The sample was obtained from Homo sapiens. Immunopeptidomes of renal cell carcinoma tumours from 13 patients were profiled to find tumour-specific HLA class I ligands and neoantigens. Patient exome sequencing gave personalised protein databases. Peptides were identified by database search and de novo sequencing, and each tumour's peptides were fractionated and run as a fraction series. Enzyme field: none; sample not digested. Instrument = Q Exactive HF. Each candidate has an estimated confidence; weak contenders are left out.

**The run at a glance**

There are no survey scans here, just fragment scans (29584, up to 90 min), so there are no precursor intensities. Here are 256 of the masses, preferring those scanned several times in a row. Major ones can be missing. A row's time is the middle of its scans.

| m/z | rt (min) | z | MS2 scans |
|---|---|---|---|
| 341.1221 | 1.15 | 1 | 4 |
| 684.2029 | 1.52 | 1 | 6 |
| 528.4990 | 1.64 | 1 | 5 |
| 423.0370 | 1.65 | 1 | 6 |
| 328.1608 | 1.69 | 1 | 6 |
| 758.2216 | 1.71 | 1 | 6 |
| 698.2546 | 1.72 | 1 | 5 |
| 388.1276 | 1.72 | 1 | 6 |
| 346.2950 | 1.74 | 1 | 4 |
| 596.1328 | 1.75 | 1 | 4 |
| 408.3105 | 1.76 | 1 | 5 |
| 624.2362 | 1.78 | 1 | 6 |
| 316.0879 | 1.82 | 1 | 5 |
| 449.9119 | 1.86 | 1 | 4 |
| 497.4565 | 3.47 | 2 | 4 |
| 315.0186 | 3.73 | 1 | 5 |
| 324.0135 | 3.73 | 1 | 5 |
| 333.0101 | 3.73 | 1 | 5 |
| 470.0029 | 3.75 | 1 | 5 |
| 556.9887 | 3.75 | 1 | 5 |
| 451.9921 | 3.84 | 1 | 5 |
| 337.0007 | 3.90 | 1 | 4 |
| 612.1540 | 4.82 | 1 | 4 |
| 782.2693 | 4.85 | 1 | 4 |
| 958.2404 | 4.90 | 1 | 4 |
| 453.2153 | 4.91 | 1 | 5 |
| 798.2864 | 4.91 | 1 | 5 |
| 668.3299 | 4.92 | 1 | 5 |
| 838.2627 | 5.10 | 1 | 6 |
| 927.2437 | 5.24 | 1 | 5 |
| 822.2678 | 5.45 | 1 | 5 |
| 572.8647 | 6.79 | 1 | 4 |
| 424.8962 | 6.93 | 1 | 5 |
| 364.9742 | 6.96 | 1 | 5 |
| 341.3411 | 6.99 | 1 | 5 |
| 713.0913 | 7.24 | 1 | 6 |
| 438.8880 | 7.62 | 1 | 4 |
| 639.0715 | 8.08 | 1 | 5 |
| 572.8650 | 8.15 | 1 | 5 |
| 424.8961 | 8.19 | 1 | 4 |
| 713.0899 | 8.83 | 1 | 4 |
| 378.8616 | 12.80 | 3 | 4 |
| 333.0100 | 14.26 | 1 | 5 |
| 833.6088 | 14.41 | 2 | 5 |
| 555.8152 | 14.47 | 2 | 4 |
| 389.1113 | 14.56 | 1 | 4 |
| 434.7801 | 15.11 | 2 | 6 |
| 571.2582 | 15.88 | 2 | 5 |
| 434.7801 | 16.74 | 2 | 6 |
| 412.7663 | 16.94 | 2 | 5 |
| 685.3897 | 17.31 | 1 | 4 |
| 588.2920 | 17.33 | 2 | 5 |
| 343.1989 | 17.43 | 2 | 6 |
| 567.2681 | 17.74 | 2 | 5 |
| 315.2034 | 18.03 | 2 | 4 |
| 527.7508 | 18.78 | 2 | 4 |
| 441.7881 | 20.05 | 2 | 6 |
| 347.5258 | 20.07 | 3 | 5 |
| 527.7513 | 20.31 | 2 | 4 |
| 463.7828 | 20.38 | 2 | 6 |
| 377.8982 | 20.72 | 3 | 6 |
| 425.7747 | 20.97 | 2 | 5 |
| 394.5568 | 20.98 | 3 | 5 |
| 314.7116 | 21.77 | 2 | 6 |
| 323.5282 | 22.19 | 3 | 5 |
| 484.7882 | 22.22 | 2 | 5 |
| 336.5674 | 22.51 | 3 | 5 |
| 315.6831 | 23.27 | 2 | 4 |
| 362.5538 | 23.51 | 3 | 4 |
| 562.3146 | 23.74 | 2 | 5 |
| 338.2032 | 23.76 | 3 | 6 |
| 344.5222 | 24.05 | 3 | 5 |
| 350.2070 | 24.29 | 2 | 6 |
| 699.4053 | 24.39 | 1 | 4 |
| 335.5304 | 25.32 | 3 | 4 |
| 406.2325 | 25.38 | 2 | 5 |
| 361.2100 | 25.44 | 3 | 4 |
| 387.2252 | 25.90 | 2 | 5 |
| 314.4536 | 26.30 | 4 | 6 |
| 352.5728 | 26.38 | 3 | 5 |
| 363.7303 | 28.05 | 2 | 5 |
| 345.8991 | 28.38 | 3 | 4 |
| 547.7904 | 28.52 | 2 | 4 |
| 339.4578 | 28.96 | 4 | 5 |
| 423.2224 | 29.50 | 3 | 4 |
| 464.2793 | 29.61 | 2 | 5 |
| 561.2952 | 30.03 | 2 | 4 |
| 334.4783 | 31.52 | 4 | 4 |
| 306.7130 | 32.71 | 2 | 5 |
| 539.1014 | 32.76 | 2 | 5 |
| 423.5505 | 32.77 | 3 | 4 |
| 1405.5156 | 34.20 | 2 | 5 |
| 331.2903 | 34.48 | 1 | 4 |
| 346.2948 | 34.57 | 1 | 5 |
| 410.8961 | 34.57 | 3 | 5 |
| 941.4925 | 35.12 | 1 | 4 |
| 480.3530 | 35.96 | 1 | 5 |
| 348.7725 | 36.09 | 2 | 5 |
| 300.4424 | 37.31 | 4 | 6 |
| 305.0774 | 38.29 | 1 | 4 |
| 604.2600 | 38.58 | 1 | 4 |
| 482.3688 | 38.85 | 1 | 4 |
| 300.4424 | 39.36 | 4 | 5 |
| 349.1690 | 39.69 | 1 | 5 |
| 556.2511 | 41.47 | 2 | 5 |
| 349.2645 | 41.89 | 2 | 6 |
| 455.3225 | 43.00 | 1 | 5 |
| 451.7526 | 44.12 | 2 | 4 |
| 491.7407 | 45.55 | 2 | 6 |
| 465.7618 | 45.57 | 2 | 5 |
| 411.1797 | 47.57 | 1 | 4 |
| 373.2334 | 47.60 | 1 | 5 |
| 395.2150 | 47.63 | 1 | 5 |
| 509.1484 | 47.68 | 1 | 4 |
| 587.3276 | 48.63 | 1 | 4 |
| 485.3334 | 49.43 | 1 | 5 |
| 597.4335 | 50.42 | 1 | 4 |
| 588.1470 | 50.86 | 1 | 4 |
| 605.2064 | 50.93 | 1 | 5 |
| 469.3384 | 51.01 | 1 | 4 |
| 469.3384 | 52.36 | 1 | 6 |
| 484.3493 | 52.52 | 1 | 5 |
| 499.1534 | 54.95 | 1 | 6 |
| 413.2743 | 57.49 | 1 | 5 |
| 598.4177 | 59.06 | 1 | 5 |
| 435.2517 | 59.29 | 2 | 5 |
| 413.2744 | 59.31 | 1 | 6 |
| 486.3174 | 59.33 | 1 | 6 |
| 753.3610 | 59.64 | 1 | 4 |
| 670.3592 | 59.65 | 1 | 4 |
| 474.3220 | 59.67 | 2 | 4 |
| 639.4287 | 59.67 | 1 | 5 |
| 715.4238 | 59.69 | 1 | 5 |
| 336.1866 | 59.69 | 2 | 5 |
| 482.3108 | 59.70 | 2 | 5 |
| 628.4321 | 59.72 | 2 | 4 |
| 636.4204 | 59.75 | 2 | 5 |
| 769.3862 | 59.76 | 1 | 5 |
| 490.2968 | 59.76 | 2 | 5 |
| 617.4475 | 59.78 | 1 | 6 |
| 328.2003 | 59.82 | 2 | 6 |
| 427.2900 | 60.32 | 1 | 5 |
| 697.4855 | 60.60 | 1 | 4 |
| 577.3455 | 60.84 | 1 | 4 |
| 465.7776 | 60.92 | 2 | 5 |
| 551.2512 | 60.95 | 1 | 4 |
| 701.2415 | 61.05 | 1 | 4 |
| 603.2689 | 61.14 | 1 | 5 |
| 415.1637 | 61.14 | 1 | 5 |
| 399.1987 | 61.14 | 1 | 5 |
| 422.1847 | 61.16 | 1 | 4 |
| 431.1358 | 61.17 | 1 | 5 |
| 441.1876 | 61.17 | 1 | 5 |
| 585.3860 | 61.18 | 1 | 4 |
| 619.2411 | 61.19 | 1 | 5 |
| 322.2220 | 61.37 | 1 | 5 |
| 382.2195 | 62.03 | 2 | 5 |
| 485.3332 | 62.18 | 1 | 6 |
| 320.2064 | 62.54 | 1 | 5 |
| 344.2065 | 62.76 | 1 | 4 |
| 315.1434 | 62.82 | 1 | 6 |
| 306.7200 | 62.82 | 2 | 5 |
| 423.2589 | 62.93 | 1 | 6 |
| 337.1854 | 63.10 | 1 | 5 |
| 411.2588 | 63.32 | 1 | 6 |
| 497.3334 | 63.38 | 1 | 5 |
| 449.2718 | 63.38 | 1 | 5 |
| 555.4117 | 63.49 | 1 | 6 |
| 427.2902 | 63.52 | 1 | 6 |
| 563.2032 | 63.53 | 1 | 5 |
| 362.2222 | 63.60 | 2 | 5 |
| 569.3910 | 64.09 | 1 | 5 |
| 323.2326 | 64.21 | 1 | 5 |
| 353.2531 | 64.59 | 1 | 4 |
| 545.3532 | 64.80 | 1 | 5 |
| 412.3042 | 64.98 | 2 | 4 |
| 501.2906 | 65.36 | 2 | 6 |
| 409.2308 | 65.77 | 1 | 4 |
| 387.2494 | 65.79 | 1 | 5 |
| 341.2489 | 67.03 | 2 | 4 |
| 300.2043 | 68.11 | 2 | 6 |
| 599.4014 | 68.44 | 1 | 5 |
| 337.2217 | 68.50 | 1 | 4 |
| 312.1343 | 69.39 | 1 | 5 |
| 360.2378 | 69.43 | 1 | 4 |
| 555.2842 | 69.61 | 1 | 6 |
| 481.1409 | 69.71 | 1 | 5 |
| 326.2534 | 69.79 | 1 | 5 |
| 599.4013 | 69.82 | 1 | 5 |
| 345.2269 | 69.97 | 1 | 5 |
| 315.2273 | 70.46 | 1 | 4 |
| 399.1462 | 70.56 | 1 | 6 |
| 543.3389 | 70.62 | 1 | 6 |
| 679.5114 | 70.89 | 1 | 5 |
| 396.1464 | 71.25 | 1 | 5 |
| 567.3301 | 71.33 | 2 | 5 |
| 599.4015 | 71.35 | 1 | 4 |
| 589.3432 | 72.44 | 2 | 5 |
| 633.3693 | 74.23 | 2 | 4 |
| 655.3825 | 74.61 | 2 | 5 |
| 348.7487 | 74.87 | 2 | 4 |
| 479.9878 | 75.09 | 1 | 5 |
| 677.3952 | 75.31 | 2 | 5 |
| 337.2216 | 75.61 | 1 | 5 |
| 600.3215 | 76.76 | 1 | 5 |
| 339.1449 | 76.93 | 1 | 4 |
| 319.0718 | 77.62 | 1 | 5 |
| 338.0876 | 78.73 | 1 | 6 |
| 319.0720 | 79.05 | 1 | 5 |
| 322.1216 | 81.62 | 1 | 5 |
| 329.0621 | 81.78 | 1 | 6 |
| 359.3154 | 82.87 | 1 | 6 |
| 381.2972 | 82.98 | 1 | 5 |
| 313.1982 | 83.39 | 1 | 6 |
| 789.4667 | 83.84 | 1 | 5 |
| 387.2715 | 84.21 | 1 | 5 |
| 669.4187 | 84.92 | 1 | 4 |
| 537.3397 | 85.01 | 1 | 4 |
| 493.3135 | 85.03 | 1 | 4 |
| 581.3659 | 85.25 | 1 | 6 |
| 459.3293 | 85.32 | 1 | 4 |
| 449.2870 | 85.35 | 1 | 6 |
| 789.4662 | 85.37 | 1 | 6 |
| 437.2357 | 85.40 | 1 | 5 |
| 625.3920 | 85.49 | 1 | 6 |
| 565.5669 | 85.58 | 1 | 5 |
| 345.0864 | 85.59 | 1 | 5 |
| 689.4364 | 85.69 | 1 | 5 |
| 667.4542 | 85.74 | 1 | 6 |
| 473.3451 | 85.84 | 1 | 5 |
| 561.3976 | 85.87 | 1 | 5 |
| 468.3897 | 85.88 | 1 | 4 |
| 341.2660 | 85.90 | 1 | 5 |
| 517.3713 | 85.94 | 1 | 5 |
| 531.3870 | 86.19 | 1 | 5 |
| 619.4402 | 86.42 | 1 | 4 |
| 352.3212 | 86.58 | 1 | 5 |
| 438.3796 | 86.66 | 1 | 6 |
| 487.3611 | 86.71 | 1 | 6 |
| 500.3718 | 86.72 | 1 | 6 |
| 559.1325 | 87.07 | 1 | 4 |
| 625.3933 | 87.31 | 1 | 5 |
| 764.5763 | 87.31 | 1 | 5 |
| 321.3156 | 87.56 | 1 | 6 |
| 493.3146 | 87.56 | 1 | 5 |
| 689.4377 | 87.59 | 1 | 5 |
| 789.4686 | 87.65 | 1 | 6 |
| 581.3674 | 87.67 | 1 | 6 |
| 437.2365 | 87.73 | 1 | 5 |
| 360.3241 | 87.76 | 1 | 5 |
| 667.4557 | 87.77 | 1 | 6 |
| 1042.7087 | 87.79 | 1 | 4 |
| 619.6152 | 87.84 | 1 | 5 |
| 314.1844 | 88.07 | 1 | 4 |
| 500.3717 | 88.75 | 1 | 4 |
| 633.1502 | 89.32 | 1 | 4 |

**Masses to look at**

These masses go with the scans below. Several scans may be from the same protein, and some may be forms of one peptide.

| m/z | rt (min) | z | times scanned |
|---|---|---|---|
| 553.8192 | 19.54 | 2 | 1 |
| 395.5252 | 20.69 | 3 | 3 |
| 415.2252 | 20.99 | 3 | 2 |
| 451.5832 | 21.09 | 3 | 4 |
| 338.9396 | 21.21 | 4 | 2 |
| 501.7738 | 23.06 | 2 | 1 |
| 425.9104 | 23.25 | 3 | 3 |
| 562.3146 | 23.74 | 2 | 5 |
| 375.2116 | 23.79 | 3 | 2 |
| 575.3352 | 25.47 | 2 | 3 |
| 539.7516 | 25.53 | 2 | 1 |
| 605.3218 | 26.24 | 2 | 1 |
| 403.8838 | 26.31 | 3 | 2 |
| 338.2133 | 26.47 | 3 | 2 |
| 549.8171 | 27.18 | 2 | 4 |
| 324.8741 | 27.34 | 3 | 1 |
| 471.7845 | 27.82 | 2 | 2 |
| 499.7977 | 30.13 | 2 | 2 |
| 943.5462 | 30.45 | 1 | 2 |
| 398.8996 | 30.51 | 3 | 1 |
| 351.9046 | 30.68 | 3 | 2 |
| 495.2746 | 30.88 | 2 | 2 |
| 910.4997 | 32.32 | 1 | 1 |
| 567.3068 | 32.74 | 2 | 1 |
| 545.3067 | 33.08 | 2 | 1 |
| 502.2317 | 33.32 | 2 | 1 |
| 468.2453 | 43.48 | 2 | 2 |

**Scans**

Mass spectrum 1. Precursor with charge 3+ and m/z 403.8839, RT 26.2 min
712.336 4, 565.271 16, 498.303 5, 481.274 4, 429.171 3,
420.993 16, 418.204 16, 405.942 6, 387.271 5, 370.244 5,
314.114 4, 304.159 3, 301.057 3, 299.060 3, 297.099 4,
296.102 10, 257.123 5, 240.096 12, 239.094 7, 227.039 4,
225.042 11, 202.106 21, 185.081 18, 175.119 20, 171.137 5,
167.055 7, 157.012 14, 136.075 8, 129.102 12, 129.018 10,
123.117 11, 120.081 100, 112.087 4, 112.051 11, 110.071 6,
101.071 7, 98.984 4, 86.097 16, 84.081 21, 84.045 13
Assignment: KLQQFFNER (firm)
Matched peaks: 84.045 (Imm-E-H2O) | 84.081 (Imm-K-NH3) | 86.097 (Imm-L/I) | 101.071 (Imm-Q) | 112.087 (Imm-R-NH3) | 120.081 (Imm-F) | 175.119 (y1) | 257.123 (QQ internal) | 304.159 (y2) | 370.244 (b3) | 418.204 (y3) | 481.274 (b4-NH3) | 498.303 (b4) | 565.271 (y4) | 712.336 (y5)

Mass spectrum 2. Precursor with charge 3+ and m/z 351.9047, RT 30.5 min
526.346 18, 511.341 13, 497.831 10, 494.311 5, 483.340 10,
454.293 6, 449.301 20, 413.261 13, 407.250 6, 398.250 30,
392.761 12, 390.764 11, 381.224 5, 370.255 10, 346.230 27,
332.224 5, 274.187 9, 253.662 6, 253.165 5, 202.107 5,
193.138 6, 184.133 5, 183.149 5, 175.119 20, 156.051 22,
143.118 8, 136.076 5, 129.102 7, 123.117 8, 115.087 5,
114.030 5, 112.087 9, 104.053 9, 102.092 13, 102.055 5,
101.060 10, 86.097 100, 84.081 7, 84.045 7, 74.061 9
Assignment: RLGAIIRVR (firm)
Matched peaks: 86.097 (Imm-L/I) | 112.087 (Imm-R-NH3) | 175.119 (y1) | 253.165 (b2-NH3) | 274.187 (y2) | 346.230 (parent-NH3+++) | 370.255 (a4) | 381.224 (b4-NH3) | 390.764 (b7++) | 392.761 (y7++) | 398.250 (b4) | 413.261 (y3-NH3) | 449.301 (y8++) | 494.311 (b5-NH3) | 526.346 (y4-NH3)

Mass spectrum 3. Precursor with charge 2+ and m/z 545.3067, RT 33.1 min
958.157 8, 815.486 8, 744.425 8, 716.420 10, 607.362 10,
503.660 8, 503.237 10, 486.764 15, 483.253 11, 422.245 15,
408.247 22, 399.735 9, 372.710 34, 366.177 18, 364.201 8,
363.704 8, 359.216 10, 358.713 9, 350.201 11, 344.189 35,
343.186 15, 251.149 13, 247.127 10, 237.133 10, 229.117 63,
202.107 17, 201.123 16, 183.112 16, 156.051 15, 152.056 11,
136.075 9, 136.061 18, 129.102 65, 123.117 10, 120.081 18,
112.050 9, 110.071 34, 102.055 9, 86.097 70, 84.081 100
Assignment: KLDHLHVEV (good)
Matched peaks: 84.081 (Imm-K-NH3) | 86.097 (Imm-L/I) | 102.055 (Imm-E) | 110.071 (Imm-H) | 229.117 (y2-H2O) | 247.127 (y2) | 363.704 (b6-H2O++) | 364.201 (b6-NH3++) | 366.177 (LDH internal) | 372.710 (b6++) | 422.245 (b7++) | 483.253 (y4) | 486.764 (b8++) | 503.237 (DHLH internal) | 607.362 (b5) | 716.420 (a6) | 744.425 (b6)

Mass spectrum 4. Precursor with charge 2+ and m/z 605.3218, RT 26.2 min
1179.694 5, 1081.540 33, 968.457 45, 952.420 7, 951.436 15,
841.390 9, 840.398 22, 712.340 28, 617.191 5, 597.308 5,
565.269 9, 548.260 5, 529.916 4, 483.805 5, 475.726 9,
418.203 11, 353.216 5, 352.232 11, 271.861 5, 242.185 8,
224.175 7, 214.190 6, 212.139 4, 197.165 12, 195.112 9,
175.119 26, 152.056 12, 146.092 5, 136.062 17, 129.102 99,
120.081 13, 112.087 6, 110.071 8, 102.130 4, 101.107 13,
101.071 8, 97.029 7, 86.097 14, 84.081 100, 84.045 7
Same neutral mass as scan 1, in a different charge state and at about the same time. The peaks in common include that scan's y1, y3, y4 and y5.
Assignment: KLQQFFNER (firm)
Matched peaks: 84.045 (Imm-E-H2O) | 84.081 (Imm-K-NH3) | 86.097 (Imm-L/I) | 101.071 (Imm-Q) | 101.107 (a1) | 112.087 (Imm-R-NH3) | 120.081 (Imm-F) | 175.119 (y1) | 214.190 (a2) | 224.175 (b2-H2O) | 242.185 (b2) | 352.232 (b3-H2O) | 353.216 (b3-NH3) | 418.203 (y3) | 475.726 (y7-H2O++) | 565.269 (y4) | 712.340 (y5) | 840.398 (y6) | 951.436 (y7-NH3) | 968.457 (y7) | 1081.540 (y8)

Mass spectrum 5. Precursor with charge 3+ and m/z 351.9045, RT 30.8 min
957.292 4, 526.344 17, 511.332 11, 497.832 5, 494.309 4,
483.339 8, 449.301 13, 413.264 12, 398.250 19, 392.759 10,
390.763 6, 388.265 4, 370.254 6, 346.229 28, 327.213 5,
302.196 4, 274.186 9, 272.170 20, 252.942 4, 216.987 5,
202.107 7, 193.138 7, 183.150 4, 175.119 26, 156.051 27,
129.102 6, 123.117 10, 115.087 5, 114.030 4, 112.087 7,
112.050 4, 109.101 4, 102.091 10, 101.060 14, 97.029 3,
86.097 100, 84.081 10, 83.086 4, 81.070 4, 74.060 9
The same precursor as scan 2 and at about the same time. Recurring here: that scan's b4, b7++, y1, y2, y7++ and y8++.
Assignment: RLGAIIRVR (firm)
Matched peaks: 86.097 (Imm-L/I) | 112.087 (Imm-R-NH3) | 175.119 (y1) | 274.186 (y2) | 327.213 (b3) | 346.229 (parent-NH3+++) | 370.254 (a4) | 390.763 (b7++) | 392.759 (y7++) | 398.250 (b4) | 413.264 (y3-NH3) | 449.301 (y8++) | 483.339 (a5) | 494.309 (b5-NH3) | 511.332 (b5) | 526.344 (y4-NH3)

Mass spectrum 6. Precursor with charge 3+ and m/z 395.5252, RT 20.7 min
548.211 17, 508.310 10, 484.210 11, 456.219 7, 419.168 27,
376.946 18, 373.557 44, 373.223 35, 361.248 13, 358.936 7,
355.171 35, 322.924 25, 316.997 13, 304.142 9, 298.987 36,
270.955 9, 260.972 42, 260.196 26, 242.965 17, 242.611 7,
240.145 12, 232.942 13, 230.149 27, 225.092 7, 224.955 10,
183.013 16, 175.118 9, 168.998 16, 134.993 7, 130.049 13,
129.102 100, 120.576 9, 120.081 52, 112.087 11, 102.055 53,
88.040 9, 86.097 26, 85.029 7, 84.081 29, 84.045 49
Assignment: RM[+15.9949]DEEFTKI (firm)
Matched peaks: 84.045 (Imm-E-H2O) | 84.081 (Imm-K-NH3) | 86.097 (Imm-L/I) | 88.040 (Imm-D) | 102.055 (Imm-E) | 112.087 (Imm-R-NH3) | 120.081 (Imm-F) | 240.145 (b2-CH4SO) | 260.196 (y2) | 304.142 (b2) | 355.171 (b3-CH4SO) | 419.168 (b3) | 484.210 (b4-CH4SO) | 508.310 (y4) | 548.211 (b4)

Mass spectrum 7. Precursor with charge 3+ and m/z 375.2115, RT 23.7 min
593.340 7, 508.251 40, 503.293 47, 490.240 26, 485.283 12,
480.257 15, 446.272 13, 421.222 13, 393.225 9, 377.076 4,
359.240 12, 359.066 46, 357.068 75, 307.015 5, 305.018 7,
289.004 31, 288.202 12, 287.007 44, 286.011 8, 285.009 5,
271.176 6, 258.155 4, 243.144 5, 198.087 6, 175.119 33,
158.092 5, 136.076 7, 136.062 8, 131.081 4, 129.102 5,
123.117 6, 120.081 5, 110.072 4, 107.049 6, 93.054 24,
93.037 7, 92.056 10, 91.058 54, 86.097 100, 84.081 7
Assignment: RTYSLGSALR (firm)
Matched peaks: 86.097 (Imm-L/I) | 136.076 (Imm-Y) | 158.092 (y1-NH3) | 175.119 (y1) | 243.144 (y5-H2O++) | 258.155 (b2) | 271.176 (y2-NH3) | 288.202 (y2) | 359.240 (y3) | 393.225 (a3) | 421.222 (b3) | 446.272 (y4) | 480.257 (a4) | 485.283 (y5-H2O) | 490.240 (b4-H2O) | 503.293 (y5) | 508.251 (b4)

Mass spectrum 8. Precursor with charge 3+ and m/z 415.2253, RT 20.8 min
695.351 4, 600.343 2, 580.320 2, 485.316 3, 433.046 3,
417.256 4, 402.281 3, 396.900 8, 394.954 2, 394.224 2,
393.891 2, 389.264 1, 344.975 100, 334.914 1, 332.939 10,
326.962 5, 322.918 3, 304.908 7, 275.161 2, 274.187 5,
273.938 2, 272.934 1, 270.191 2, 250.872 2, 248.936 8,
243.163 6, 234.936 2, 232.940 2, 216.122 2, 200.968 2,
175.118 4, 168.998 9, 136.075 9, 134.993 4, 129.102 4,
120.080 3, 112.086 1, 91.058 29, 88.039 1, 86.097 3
Assignment: RIFYDM[+15.9949]KVR (firm)
Matched peaks: 86.097 (Imm-L/I) | 88.039 (Imm-D) | 112.086 (Imm-R-NH3) | 120.080 (Imm-F) | 136.075 (Imm-Y) | 175.118 (y1) | 243.163 (y4-CH4SO++) | 270.191 (b2) | 274.187 (y2) | 275.161 (y4++) | 389.264 (a3) | 393.891 (parent-CH4SO+++) | 394.224 (parent-CH4SO+++ isotope) | 402.281 (y3) | 417.256 (b3) | 485.316 (y4-CH4SO) | 580.320 (b4) | 600.343 (y5-CH4SO) | 695.351 (b5)

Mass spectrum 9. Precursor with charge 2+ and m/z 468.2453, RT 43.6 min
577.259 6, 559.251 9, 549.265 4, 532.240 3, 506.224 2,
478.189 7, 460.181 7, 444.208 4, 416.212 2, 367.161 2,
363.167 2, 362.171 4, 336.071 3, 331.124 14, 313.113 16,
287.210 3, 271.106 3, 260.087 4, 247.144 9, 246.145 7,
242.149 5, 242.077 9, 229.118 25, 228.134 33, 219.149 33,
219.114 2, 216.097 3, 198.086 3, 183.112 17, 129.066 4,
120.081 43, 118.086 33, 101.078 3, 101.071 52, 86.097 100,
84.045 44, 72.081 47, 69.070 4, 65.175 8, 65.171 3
Assignment: FVDGSAIQV (firm)
Matched peaks: 72.081 (Imm-V) | 84.045 (Imm-Q-NH3) | 86.097 (Imm-L/I) | 101.071 (Imm-Q) | 118.086 (y1) | 120.081 (Imm-F) | 198.086 (GSA-H2O internal) | 216.097 (GSA internal) | 219.149 (a2) | 228.134 (y2-H2O) | 229.118 (y2-NH3) | 242.077 (DGS-H2O internal) | 242.149 (IQ internal) | 246.145 (y2) | 247.144 (b2) | 260.087 (DGS internal) | 331.124 (DGSA internal) | 362.171 (b3) | 506.224 (b5) | 549.265 (a6) | 559.251 (b6-H2O) | 577.259 (b6)

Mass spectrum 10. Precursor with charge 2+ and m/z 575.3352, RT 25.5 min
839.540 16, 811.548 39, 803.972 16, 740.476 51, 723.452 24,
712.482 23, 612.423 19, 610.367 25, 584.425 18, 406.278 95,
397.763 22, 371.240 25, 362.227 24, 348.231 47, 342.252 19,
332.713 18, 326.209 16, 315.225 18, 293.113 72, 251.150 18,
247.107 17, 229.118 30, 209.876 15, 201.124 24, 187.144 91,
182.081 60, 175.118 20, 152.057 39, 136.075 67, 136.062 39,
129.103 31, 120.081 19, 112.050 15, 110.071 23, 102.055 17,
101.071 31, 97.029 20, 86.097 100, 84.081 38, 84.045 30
Assignment: TLRKIQVEY (firm)
Matched peaks: 84.045 (Imm-E-H2O) | 84.081 (Imm-K-NH3) | 86.097 (Imm-L/I) | 101.071 (Imm-Q) | 102.055 (Imm-E) | 136.075 (Imm-Y) | 182.081 (y1) | 187.144 (a2) | 201.124 (VE-CO internal) | 229.118 (VE internal) | 293.113 (y2-H2O) | 362.227 (b6-NH3++) | 371.240 (b3) | 584.425 (a5) | 612.423 (b5) | 712.482 (a6) | 723.452 (b6-NH3) | 740.476 (b6) | 811.548 (a7) | 839.540 (b7)

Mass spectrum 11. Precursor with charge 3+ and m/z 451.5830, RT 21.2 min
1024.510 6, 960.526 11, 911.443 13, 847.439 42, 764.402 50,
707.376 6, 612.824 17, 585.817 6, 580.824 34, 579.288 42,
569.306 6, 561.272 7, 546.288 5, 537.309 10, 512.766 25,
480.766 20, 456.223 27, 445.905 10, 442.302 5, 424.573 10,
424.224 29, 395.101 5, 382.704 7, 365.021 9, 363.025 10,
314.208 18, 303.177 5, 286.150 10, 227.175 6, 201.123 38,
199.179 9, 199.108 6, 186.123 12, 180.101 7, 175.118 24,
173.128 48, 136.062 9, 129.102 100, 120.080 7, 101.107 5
Assignment: KSLLM[+15.9949]GKEFQR (firm)
Matched peaks: 101.107 (a1) | 120.080 (Imm-F) | 175.118 (y1) | 199.108 (b2-NH3) | 286.150 (y2-NH3) | 303.177 (y2) | 314.208 (SLL internal) | 382.704 (y6++) | 424.224 (y7-CH4SO++) | 442.302 (b4) | 445.905 (parent-NH3+++) | 456.223 (y7++) | 480.766 (y8-CH4SO++) | 512.766 (y8++) | 537.309 (y9-CH4SO++) | 561.272 (y4-H2O) | 569.306 (y9++) | 579.288 (y4) | 580.824 (y10-CH4SO++) | 612.824 (y10++) | 707.376 (y5) | 764.402 (y6) | 847.439 (y7-CH4SO) | 911.443 (y7) | 960.526 (y8-CH4SO) | 1024.510 (y8)

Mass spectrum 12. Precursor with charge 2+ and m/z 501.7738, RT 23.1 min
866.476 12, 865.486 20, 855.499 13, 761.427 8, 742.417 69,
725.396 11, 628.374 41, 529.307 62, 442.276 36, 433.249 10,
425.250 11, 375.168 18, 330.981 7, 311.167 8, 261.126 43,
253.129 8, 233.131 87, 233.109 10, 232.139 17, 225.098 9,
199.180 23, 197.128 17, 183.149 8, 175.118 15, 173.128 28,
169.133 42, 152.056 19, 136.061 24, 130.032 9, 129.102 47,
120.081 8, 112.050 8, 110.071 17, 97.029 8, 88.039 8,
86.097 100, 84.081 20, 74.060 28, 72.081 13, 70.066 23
Assignment: M[+15.9949]LNVSPIGR (firm)
Matched peaks: 70.066 (Imm-P) | 72.081 (Imm-V) | 86.097 (Imm-L/I) | 175.118 (y1) | 197.128 (b2-CH4SO) | 232.139 (y2) | 233.131 (a2) | 261.126 (b2) | 311.167 (b3-CH4SO) | 375.168 (b3) | 425.250 (y4-NH3) | 442.276 (y4) | 529.307 (y5) | 628.374 (y6) | 725.396 (y7-NH3) | 742.417 (y7) | 855.499 (y8)

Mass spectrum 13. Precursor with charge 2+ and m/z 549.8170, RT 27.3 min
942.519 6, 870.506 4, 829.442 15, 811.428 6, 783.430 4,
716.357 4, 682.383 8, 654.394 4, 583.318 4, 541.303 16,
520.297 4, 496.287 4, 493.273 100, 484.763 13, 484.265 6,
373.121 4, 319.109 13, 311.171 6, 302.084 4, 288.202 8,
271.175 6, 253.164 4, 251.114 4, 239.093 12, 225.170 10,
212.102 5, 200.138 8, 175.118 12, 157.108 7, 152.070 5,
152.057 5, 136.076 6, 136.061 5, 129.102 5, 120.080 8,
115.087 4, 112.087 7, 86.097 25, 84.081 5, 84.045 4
Assignment: no confident match

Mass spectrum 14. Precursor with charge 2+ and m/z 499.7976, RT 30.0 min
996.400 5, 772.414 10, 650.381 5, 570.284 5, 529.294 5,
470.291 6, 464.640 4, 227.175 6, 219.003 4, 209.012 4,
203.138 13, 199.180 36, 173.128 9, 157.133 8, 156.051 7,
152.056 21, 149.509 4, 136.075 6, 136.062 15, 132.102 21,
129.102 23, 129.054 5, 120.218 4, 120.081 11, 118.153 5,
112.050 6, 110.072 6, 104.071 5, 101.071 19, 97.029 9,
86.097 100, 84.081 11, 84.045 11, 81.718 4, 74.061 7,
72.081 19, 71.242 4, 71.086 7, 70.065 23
Assignment: LLKDPTQAL (firm)
Matched peaks: 70.065 (Imm-P) | 74.061 (Imm-T) | 84.045 (Imm-Q-NH3) | 84.081 (Imm-K-NH3) | 86.097 (Imm-L/I) | 101.071 (Imm-Q) | 132.102 (y1) | 199.180 (a2) | 203.138 (y2) | 227.175 (b2) | 470.291 (b4) | 529.294 (y5) | 650.381 (b6-H2O) | 772.414 (y7)

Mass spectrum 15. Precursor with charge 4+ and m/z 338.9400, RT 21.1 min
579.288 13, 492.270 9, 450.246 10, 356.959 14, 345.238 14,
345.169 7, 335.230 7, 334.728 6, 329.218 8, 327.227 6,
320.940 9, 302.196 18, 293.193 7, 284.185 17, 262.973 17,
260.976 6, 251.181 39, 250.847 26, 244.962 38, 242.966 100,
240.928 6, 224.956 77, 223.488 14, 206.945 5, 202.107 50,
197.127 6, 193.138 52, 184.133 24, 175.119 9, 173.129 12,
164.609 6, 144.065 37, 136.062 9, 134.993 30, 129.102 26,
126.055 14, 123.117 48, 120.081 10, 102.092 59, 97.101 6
Assignment: KSLLM[+15.9949]GKEFQR (good)
Matched peaks: 120.081 (Imm-F) | 175.119 (y1) | 329.218 (b3) | 450.246 (y3) | 579.288 (y4)

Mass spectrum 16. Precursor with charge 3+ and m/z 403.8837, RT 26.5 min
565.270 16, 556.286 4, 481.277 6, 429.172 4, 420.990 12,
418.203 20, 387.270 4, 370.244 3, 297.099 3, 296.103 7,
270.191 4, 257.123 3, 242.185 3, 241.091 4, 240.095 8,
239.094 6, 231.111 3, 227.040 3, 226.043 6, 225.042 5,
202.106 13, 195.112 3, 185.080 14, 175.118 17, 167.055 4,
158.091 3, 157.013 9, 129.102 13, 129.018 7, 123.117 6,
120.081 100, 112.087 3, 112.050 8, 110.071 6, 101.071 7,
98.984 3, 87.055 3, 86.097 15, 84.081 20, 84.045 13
The same neutral mass as scan 4, in a different charge state and at about the same time. The peaks in common include that scan's b2, y1, y3 and y4.
Assignment: KLQQFFNER (firm)
Matched peaks: 84.045 (Imm-E-H2O) | 84.081 (Imm-K-NH3) | 86.097 (Imm-L/I) | 87.055 (Imm-N) | 101.071 (Imm-Q) | 112.087 (Imm-R-NH3) | 120.081 (Imm-F) | 158.091 (y1-NH3) | 175.118 (y1) | 242.185 (b2) | 257.123 (QQ internal) | 370.244 (b3) | 418.203 (y3) | 481.277 (b4-NH3) | 565.270 (y4)

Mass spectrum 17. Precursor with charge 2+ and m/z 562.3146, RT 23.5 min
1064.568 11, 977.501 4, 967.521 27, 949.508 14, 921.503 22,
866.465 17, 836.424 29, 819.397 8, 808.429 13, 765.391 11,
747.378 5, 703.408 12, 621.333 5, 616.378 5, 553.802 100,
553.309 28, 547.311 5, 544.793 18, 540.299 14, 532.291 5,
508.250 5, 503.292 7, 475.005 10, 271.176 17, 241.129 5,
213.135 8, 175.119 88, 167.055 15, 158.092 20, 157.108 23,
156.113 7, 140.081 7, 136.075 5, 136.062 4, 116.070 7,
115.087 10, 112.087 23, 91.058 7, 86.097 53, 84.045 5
Same neutral mass as scan 7, in a different charge state and at about the same time. The peaks in common include scan 7's b4, y1 and y5.
Assignment: RTYSLGSALR (firm)
Matched peaks: 86.097 (Imm-L/I) | 112.087 (Imm-R-NH3) | 136.075 (Imm-Y) | 157.108 (y1-H2O) | 158.092 (y1-NH3) | 175.119 (y1) | 241.129 (b2-NH3) | 271.176 (y2-NH3) | 503.292 (y5) | 508.250 (b4) | 553.309 (parent-H2O++) | 553.802 (parent-NH3++) | 616.378 (y6) | 621.333 (b5) | 703.408 (y7) | 747.378 (b7-H2O) | 765.391 (b7) | 808.429 (a8) | 819.397 (b8-NH3) | 836.424 (b8) | 866.465 (y8) | 949.508 (b9) | 967.521 (y9)

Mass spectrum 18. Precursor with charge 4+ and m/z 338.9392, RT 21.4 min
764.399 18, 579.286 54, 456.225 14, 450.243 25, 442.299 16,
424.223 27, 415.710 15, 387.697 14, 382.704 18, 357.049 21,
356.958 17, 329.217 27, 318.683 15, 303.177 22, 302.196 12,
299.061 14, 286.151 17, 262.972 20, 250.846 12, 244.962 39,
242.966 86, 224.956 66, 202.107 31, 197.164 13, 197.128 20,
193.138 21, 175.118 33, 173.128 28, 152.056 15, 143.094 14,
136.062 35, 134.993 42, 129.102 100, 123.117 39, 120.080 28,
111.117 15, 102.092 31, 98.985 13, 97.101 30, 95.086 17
Same neutral mass as scan 11, in a different charge state and at about the same time. Shared peaks include that scan's b4, y1, y2, y4, y6, y6++ and y7++.
Assignment: KSLLM[+15.9949]GKEFQR (firm)
Matched peaks: 120.080 (Imm-F) | 175.118 (y1) | 286.151 (y2-NH3) | 303.177 (y2) | 329.217 (b3) | 382.704 (y6++) | 424.223 (y7-CH4SO++) | 442.299 (b4) | 450.243 (y3) | 456.225 (y7++) | 579.286 (y4) | 764.399 (y6)

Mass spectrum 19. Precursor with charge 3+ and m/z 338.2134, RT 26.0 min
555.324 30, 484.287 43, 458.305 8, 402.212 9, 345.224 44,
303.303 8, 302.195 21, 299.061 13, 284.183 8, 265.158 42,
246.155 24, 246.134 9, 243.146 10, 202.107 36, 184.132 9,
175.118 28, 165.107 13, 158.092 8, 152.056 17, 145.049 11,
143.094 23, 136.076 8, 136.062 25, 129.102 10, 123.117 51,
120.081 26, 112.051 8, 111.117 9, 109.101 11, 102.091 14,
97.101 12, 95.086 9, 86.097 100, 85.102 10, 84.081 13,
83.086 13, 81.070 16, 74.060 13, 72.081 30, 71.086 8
Assignment: RVLDALVAR (firm)
Matched peaks: 72.081 (Imm-V) | 86.097 (Imm-L/I) | 120.081 (b2-NH3++) | 158.092 (y1-NH3) | 175.118 (y1) | 246.155 (y2) | 345.224 (y3) | 458.305 (y4) | 484.287 (b4) | 555.324 (b5)

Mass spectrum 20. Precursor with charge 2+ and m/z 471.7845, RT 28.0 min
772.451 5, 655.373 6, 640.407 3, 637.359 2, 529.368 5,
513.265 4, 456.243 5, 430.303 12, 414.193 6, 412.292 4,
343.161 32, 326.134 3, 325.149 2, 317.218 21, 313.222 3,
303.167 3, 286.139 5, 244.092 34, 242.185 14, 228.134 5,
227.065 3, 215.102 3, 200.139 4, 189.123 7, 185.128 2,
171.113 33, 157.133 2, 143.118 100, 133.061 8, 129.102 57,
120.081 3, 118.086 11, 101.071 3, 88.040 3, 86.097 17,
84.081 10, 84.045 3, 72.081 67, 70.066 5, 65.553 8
Assignment: AVDQVIKAV (firm)
Matched peaks: 72.081 (Imm-V) | 84.045 (Imm-Q-NH3) | 84.081 (Imm-K-NH3) | 86.097 (Imm-L/I) | 88.040 (Imm-D) | 101.071 (Imm-Q) | 118.086 (y1) | 143.118 (a2) | 171.113 (b2) | 189.123 (y2) | 200.139 (KA internal) | 215.102 (VD internal) | 228.134 (QV internal) | 242.185 (IK internal) | 244.092 (DQ internal) | 286.139 (b3) | 313.222 (IKA internal) | 317.218 (y3) | 343.161 (VDQ internal) | 412.292 (y4-H2O) | 414.193 (b4) | 430.303 (y4) | 456.243 (DQVI internal) | 513.265 (b5) | 529.368 (y5) | 640.407 (y6-NH3) | 772.451 (y7)

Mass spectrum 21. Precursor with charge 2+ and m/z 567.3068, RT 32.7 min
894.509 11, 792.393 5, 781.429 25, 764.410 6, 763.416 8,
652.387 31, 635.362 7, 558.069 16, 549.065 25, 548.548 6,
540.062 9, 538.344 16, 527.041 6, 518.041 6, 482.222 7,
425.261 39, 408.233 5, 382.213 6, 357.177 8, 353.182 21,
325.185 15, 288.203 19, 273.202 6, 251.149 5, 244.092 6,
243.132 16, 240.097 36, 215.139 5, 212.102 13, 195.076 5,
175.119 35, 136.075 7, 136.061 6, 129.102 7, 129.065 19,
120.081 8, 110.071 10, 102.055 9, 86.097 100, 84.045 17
Assignment: [-17.0265]-QQLENIHLR (firm)
Matched peaks: 84.045 (a1) | 86.097 (Imm-L/I) | 102.055 (Imm-E) | 110.071 (Imm-H) | 175.119 (y1) | 212.102 (a2) | 215.139 (LE-CO internal) | 240.097 (b2) | 243.132 (LE internal) | 244.092 (EN internal) | 251.149 (IH internal) | 288.203 (y2) | 325.185 (a3) | 353.182 (b3) | 357.177 (LEN internal) | 382.213 (y6-H2O++) | 408.233 (y3-NH3) | 425.261 (y3) | 482.222 (b4) | 538.344 (y4) | 635.362 (y5-NH3) | 652.387 (y5) | 763.416 (y6-H2O) | 764.410 (y6-NH3) | 781.429 (y6) | 894.509 (y7)

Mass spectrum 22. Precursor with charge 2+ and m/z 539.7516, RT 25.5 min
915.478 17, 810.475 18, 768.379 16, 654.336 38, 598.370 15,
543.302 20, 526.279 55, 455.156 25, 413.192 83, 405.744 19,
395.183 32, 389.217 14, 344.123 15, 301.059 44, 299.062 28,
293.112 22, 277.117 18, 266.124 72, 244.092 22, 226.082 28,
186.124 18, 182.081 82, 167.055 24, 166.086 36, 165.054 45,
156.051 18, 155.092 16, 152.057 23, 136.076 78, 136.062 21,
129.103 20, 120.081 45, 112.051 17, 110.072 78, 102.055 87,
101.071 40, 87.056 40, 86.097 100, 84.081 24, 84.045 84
Assignment: HQFLQNEY (firm)
Matched peaks: 84.045 (Imm-E-H2O) | 86.097 (Imm-L/I) | 87.056 (Imm-N) | 101.071 (Imm-Q) | 102.055 (Imm-E) | 110.072 (Imm-H) | 120.081 (Imm-F) | 136.076 (Imm-Y) | 182.081 (y1) | 226.082 (NE-H2O internal) | 244.092 (NE internal) | 266.124 (b2) | 293.112 (y2-H2O) | 389.217 (QFL internal) | 395.183 (b3-H2O) | 413.192 (b3) | 526.279 (b4) | 654.336 (b5) | 768.379 (b6)

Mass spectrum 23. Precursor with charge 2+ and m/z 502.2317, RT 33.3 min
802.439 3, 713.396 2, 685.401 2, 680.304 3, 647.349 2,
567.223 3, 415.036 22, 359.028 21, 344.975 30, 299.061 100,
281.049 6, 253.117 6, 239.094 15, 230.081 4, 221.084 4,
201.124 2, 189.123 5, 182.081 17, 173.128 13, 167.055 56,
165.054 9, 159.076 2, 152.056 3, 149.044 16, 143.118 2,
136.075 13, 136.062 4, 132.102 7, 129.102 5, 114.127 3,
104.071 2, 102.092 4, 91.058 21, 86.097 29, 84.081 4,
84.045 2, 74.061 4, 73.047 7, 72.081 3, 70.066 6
Assignment: YM[+15.9949]AGQLAAY (firm)
Matched peaks: 84.045 (Imm-Q-NH3) | 86.097 (Imm-L/I) | 136.075 (Imm-Y) | 182.081 (y1) | 253.117 (y2) | 567.223 (b5) | 680.304 (b6)

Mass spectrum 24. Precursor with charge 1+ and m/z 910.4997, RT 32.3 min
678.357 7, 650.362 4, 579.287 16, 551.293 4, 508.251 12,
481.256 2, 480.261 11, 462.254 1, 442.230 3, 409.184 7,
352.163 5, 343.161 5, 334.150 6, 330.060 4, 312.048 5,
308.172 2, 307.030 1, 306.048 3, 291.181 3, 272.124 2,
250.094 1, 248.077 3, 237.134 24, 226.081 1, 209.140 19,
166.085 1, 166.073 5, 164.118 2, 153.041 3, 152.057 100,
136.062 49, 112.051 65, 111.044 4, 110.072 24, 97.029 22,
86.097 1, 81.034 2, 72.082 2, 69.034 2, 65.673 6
Assignment: HVDGVAVTL (firm)
Matched peaks: 72.082 (Imm-V) | 86.097 (Imm-L/I) | 110.072 (Imm-H) | 209.140 (a2) | 237.134 (b2) | 272.124 (VDG internal) | 343.161 (DGVA internal) | 352.163 (b3) | 409.184 (b4) | 508.251 (b5) | 551.293 (a6) | 579.287 (b6) | 650.362 (a7) | 678.357 (b7)

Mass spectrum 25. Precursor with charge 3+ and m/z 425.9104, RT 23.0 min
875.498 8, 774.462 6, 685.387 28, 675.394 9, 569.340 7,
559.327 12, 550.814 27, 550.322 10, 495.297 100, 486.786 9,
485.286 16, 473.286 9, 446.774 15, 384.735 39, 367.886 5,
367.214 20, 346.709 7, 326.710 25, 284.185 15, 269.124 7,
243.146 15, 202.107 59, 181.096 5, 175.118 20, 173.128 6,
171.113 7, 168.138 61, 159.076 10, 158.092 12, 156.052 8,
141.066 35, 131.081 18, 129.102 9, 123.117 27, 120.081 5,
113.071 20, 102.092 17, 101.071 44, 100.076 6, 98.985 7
Assignment: GTQPTVLRTFR (firm)
Matched peaks: 101.071 (Imm-Q) | 120.081 (Imm-F) | 131.081 (a2) | 141.066 (b2-H2O) | 158.092 (y1-NH3) | 159.076 (b2) | 175.118 (y1) | 269.124 (b3-H2O) | 446.774 (y7++) | 486.786 (y8-NH3++) | 495.297 (y8++) | 550.322 (y9-H2O++) | 550.814 (y9-NH3++) | 559.327 (y9++) | 675.394 (y5-NH3) | 774.462 (y6-NH3)

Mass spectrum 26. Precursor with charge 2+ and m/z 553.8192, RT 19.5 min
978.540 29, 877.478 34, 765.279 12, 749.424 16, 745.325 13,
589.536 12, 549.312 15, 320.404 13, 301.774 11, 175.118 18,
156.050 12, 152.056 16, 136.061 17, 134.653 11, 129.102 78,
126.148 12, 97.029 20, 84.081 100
Assignment: KTQSILFNR (good); alternatively KTQNVFLTR (speculative)
Matched peaks, assuming the first: 84.081 (Imm-K-NH3) | 175.118 (y1) | 549.312 (y4) | 749.424 (y6) | 877.478 (y7) | 978.540 (y8)

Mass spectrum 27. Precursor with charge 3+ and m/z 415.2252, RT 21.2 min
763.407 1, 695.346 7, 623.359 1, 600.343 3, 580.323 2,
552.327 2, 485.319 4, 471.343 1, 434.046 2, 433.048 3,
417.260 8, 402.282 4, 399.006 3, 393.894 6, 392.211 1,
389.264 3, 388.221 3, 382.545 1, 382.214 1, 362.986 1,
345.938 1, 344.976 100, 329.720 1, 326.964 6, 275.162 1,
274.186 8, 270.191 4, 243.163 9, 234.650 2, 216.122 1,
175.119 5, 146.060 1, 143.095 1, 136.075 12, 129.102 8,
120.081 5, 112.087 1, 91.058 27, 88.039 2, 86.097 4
The same precursor as scan 8 and at about the same time. Shared peaks include that scan's b2, b3, b4, b5, y1, y2, y3 and y4++.
Assignment: RIFYDM[+15.9949]KVR (firm)
Matched peaks: 86.097 (Imm-L/I) | 88.039 (Imm-D) | 112.087 (Imm-R-NH3) | 120.081 (Imm-F) | 136.075 (Imm-Y) | 175.119 (y1) | 243.163 (y4-CH4SO++) | 270.191 (b2) | 274.186 (y2) | 275.162 (y4++) | 389.264 (a3) | 393.894 (parent-CH4SO+++) | 402.282 (y3) | 417.260 (b3) | 485.319 (y4-CH4SO) | 552.327 (a4) | 580.323 (b4) | 600.343 (y5-CH4SO) | 695.346 (b5) | 763.407 (y6-CH4SO)

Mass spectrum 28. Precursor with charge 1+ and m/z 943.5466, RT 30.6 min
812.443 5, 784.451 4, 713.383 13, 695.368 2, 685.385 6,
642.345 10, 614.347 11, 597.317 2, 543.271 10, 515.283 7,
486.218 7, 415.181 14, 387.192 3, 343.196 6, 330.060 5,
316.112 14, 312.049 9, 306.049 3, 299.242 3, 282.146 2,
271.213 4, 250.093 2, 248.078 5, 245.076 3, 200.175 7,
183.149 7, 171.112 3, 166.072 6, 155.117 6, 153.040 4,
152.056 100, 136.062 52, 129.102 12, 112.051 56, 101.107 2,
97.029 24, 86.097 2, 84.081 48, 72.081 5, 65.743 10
Assignment: KVDEAVAVL (good)
Matched peaks: 72.081 (Imm-V) | 84.081 (Imm-K-NH3) | 86.097 (Imm-L/I) | 101.107 (a1) | 200.175 (a2) | 343.196 (b3) | 515.283 (a5) | 543.271 (b5) | 614.347 (a6) | 642.345 (b6) | 685.385 (a7) | 695.368 (b7-H2O) | 713.383 (b7) | 784.451 (a8) | 812.443 (b8)

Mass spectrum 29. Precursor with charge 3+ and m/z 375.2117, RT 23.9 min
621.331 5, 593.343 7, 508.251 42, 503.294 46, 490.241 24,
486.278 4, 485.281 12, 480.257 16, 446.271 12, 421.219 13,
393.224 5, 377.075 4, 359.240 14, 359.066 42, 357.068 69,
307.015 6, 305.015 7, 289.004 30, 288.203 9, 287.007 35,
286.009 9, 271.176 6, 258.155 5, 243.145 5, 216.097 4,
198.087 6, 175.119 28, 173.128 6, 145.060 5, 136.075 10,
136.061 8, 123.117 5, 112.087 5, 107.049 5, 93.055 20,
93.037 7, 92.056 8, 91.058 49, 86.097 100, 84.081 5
Same precursor as scan 7 and at about the same time. The peaks in common include that scan's b2, b3, b4, y1, y2, y3, y4 and y5.
Assignment: RTYSLGSALR (firm)
Matched peaks: 86.097 (Imm-L/I) | 112.087 (Imm-R-NH3) | 136.075 (Imm-Y) | 145.060 (GS internal) | 175.119 (y1) | 198.087 (GSA-H2O internal) | 216.097 (GSA internal) | 243.145 (y5-H2O++) | 258.155 (b2) | 271.176 (y2-NH3) | 288.203 (y2) | 359.240 (y3) | 393.224 (a3) | 421.219 (b3) | 446.271 (y4) | 480.257 (a4) | 485.281 (y5-H2O) | 490.241 (b4-H2O) | 503.294 (y5) | 508.251 (b4) | 593.343 (a5) | 621.331 (b5)

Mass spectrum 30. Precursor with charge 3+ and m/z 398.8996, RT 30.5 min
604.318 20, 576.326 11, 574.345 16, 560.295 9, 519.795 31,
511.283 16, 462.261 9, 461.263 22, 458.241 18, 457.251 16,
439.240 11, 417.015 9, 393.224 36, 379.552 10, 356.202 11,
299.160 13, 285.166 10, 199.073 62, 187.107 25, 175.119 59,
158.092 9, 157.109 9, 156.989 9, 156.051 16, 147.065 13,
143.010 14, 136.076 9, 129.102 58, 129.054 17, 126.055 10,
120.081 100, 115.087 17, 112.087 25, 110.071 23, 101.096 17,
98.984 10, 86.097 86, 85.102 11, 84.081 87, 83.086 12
Assignment: RQATFLFRR (firm)
Matched peaks: 86.097 (Imm-L/I) | 112.087 (Imm-R-NH3) | 120.081 (Imm-F) | 157.109 (y1-H2O) | 158.092 (y1-NH3) | 175.119 (y1) | 285.166 (b2) | 356.202 (b3) | 393.224 (parent-NH3+++) | 439.240 (b4-H2O) | 457.251 (b4) | 461.263 (y3-NH3) | 511.283 (y8-NH3++) | 519.795 (y8++) | 574.345 (y4-NH3) | 576.326 (a5) | 604.318 (b5)

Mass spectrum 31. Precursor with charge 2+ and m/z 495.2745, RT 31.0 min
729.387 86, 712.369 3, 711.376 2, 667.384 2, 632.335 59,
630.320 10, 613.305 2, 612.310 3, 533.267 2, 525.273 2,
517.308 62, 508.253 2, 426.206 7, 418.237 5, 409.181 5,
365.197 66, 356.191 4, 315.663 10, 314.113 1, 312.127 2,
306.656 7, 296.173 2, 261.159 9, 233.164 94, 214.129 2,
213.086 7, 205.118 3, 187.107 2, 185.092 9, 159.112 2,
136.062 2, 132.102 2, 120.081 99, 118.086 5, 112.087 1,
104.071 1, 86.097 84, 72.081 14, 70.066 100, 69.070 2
Assignment: FIPDGRVSV (good)
Matched peaks: 70.066 (Imm-P) | 72.081 (Imm-V) | 86.097 (Imm-L/I) | 112.087 (Imm-R-NH3) | 118.086 (y1) | 120.081 (Imm-F) | 185.092 (PD-CO internal) | 187.107 (y2-H2O) | 205.118 (y2) | 213.086 (PD internal) | 214.129 (GR internal) | 233.164 (a2) | 261.159 (b2) | 356.191 (y7-H2O++) | 365.197 (y7++) | 426.206 (PDGR internal) | 517.308 (y5) | 525.273 (PDGRV internal) | 612.310 (PDGRVS internal) | 632.335 (y6) | 711.376 (y7-H2O) | 729.387 (y7)

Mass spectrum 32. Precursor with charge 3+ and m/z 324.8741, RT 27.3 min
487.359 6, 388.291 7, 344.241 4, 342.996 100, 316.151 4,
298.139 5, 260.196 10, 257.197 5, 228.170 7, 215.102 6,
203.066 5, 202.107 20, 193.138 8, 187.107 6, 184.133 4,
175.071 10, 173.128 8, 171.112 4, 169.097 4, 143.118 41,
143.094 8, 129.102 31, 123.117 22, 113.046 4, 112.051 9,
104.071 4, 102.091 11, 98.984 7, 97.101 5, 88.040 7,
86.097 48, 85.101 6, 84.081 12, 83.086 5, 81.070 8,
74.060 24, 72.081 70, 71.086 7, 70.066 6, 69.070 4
Assignment: AVDSLVKKL (firm)
Matched peaks: 72.081 (Imm-V) | 84.081 (Imm-K-NH3) | 86.097 (Imm-L/I) | 88.040 (Imm-D) | 143.118 (a2) | 171.112 (b2) | 260.196 (y2) | 298.139 (DSL-H2O internal) | 316.151 (DSL internal) | 344.241 (y6++) | 388.291 (y3) | 487.359 (y4)

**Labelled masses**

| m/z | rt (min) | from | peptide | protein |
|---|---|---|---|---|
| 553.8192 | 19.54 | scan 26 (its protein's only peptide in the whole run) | KTQSILFNR | DNAJC13 (rests on one peptide) |
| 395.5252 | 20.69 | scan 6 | RM[+15.9949]DEEFTKI | EIF3CL (or a close relative) |
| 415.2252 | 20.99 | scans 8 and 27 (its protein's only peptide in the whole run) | RIFYDM[+15.9949]KVR | DSTN (rests on one peptide) |
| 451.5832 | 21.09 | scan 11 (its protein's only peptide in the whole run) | KSLLM[+15.9949]GKEFQR | GPS1 (rests on one peptide) |
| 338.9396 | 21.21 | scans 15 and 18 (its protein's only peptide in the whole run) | KSLLM[+15.9949]GKEFQR | GPS1 (rests on one peptide) |
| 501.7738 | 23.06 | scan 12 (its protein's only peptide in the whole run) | M[+15.9949]LNVSPIGR | PMM2 (rests on one peptide) |
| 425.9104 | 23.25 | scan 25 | GTQPTVLRTFR | DDB1 |
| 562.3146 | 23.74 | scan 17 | RTYSLGSALR | VIM |
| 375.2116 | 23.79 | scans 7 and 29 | RTYSLGSALR | VIM |
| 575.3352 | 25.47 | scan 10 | TLRKIQVEY | PIK3C2A |
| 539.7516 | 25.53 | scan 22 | HQFLQNEY | DDB1 |
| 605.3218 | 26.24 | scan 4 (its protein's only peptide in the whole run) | KLQQFFNER | MYO6 (rests on one peptide) |
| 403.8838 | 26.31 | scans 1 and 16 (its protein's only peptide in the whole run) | KLQQFFNER | MYO6 (rests on one peptide) |
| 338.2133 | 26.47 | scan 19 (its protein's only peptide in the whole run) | RVLDALVAR | TRAPPC5 (rests on one peptide) |
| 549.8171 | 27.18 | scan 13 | unlabelled | - |
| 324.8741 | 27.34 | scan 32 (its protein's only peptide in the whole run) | AVDSLVKKL | SMAD9 (rests on one peptide) |
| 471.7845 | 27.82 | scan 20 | AVDQVIKAV | PIK3C2A |
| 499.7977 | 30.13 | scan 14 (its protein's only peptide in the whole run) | LLKDPTQAL | WDFY3 (rests on one peptide) |
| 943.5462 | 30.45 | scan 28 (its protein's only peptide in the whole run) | KVDEAVAVL | PABPC1 (or a close relative) (rests on one peptide) |
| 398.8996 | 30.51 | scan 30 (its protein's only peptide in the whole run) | RQATFLFRR | FYTTD1 (rests on one peptide) |
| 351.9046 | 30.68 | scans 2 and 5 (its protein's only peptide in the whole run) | RLGAIIRVR | LRP2 (rests on one peptide) |
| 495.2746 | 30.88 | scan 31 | FIPDGRVSV | TXNIP |
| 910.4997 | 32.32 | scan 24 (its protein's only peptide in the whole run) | HVDGVAVTL | JAK3 (rests on one peptide) |
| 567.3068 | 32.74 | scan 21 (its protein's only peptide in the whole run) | [-17.0265]-QQLENIHLR | COMMD10 (rests on one peptide) |
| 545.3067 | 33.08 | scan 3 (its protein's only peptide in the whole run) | KLDHLHVEV | ITIH5 (rests on one peptide) |
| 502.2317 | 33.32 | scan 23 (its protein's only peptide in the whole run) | YM[+15.9949]AGQLAAY | CDKAL1 (rests on one peptide) |
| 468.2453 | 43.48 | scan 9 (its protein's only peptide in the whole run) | FVDGSAIQV | SPATS2L (rests on one peptide) |

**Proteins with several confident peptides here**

- Scans 10 and 20: 2 peptides of Phosphatidylinositol 4-phosphate 3-kinase C2 domain-containing subunit alpha (PIK3C2A, O00443). These scans cover residues 573-581 and 1192-1200 of its 1686 residues.
- Scans 22 and 25: 2 peptides of DNA damage-binding protein 1 (DDB1, Q16531). These scans cover residues 632-642 and 805-812 of its 1140 residues.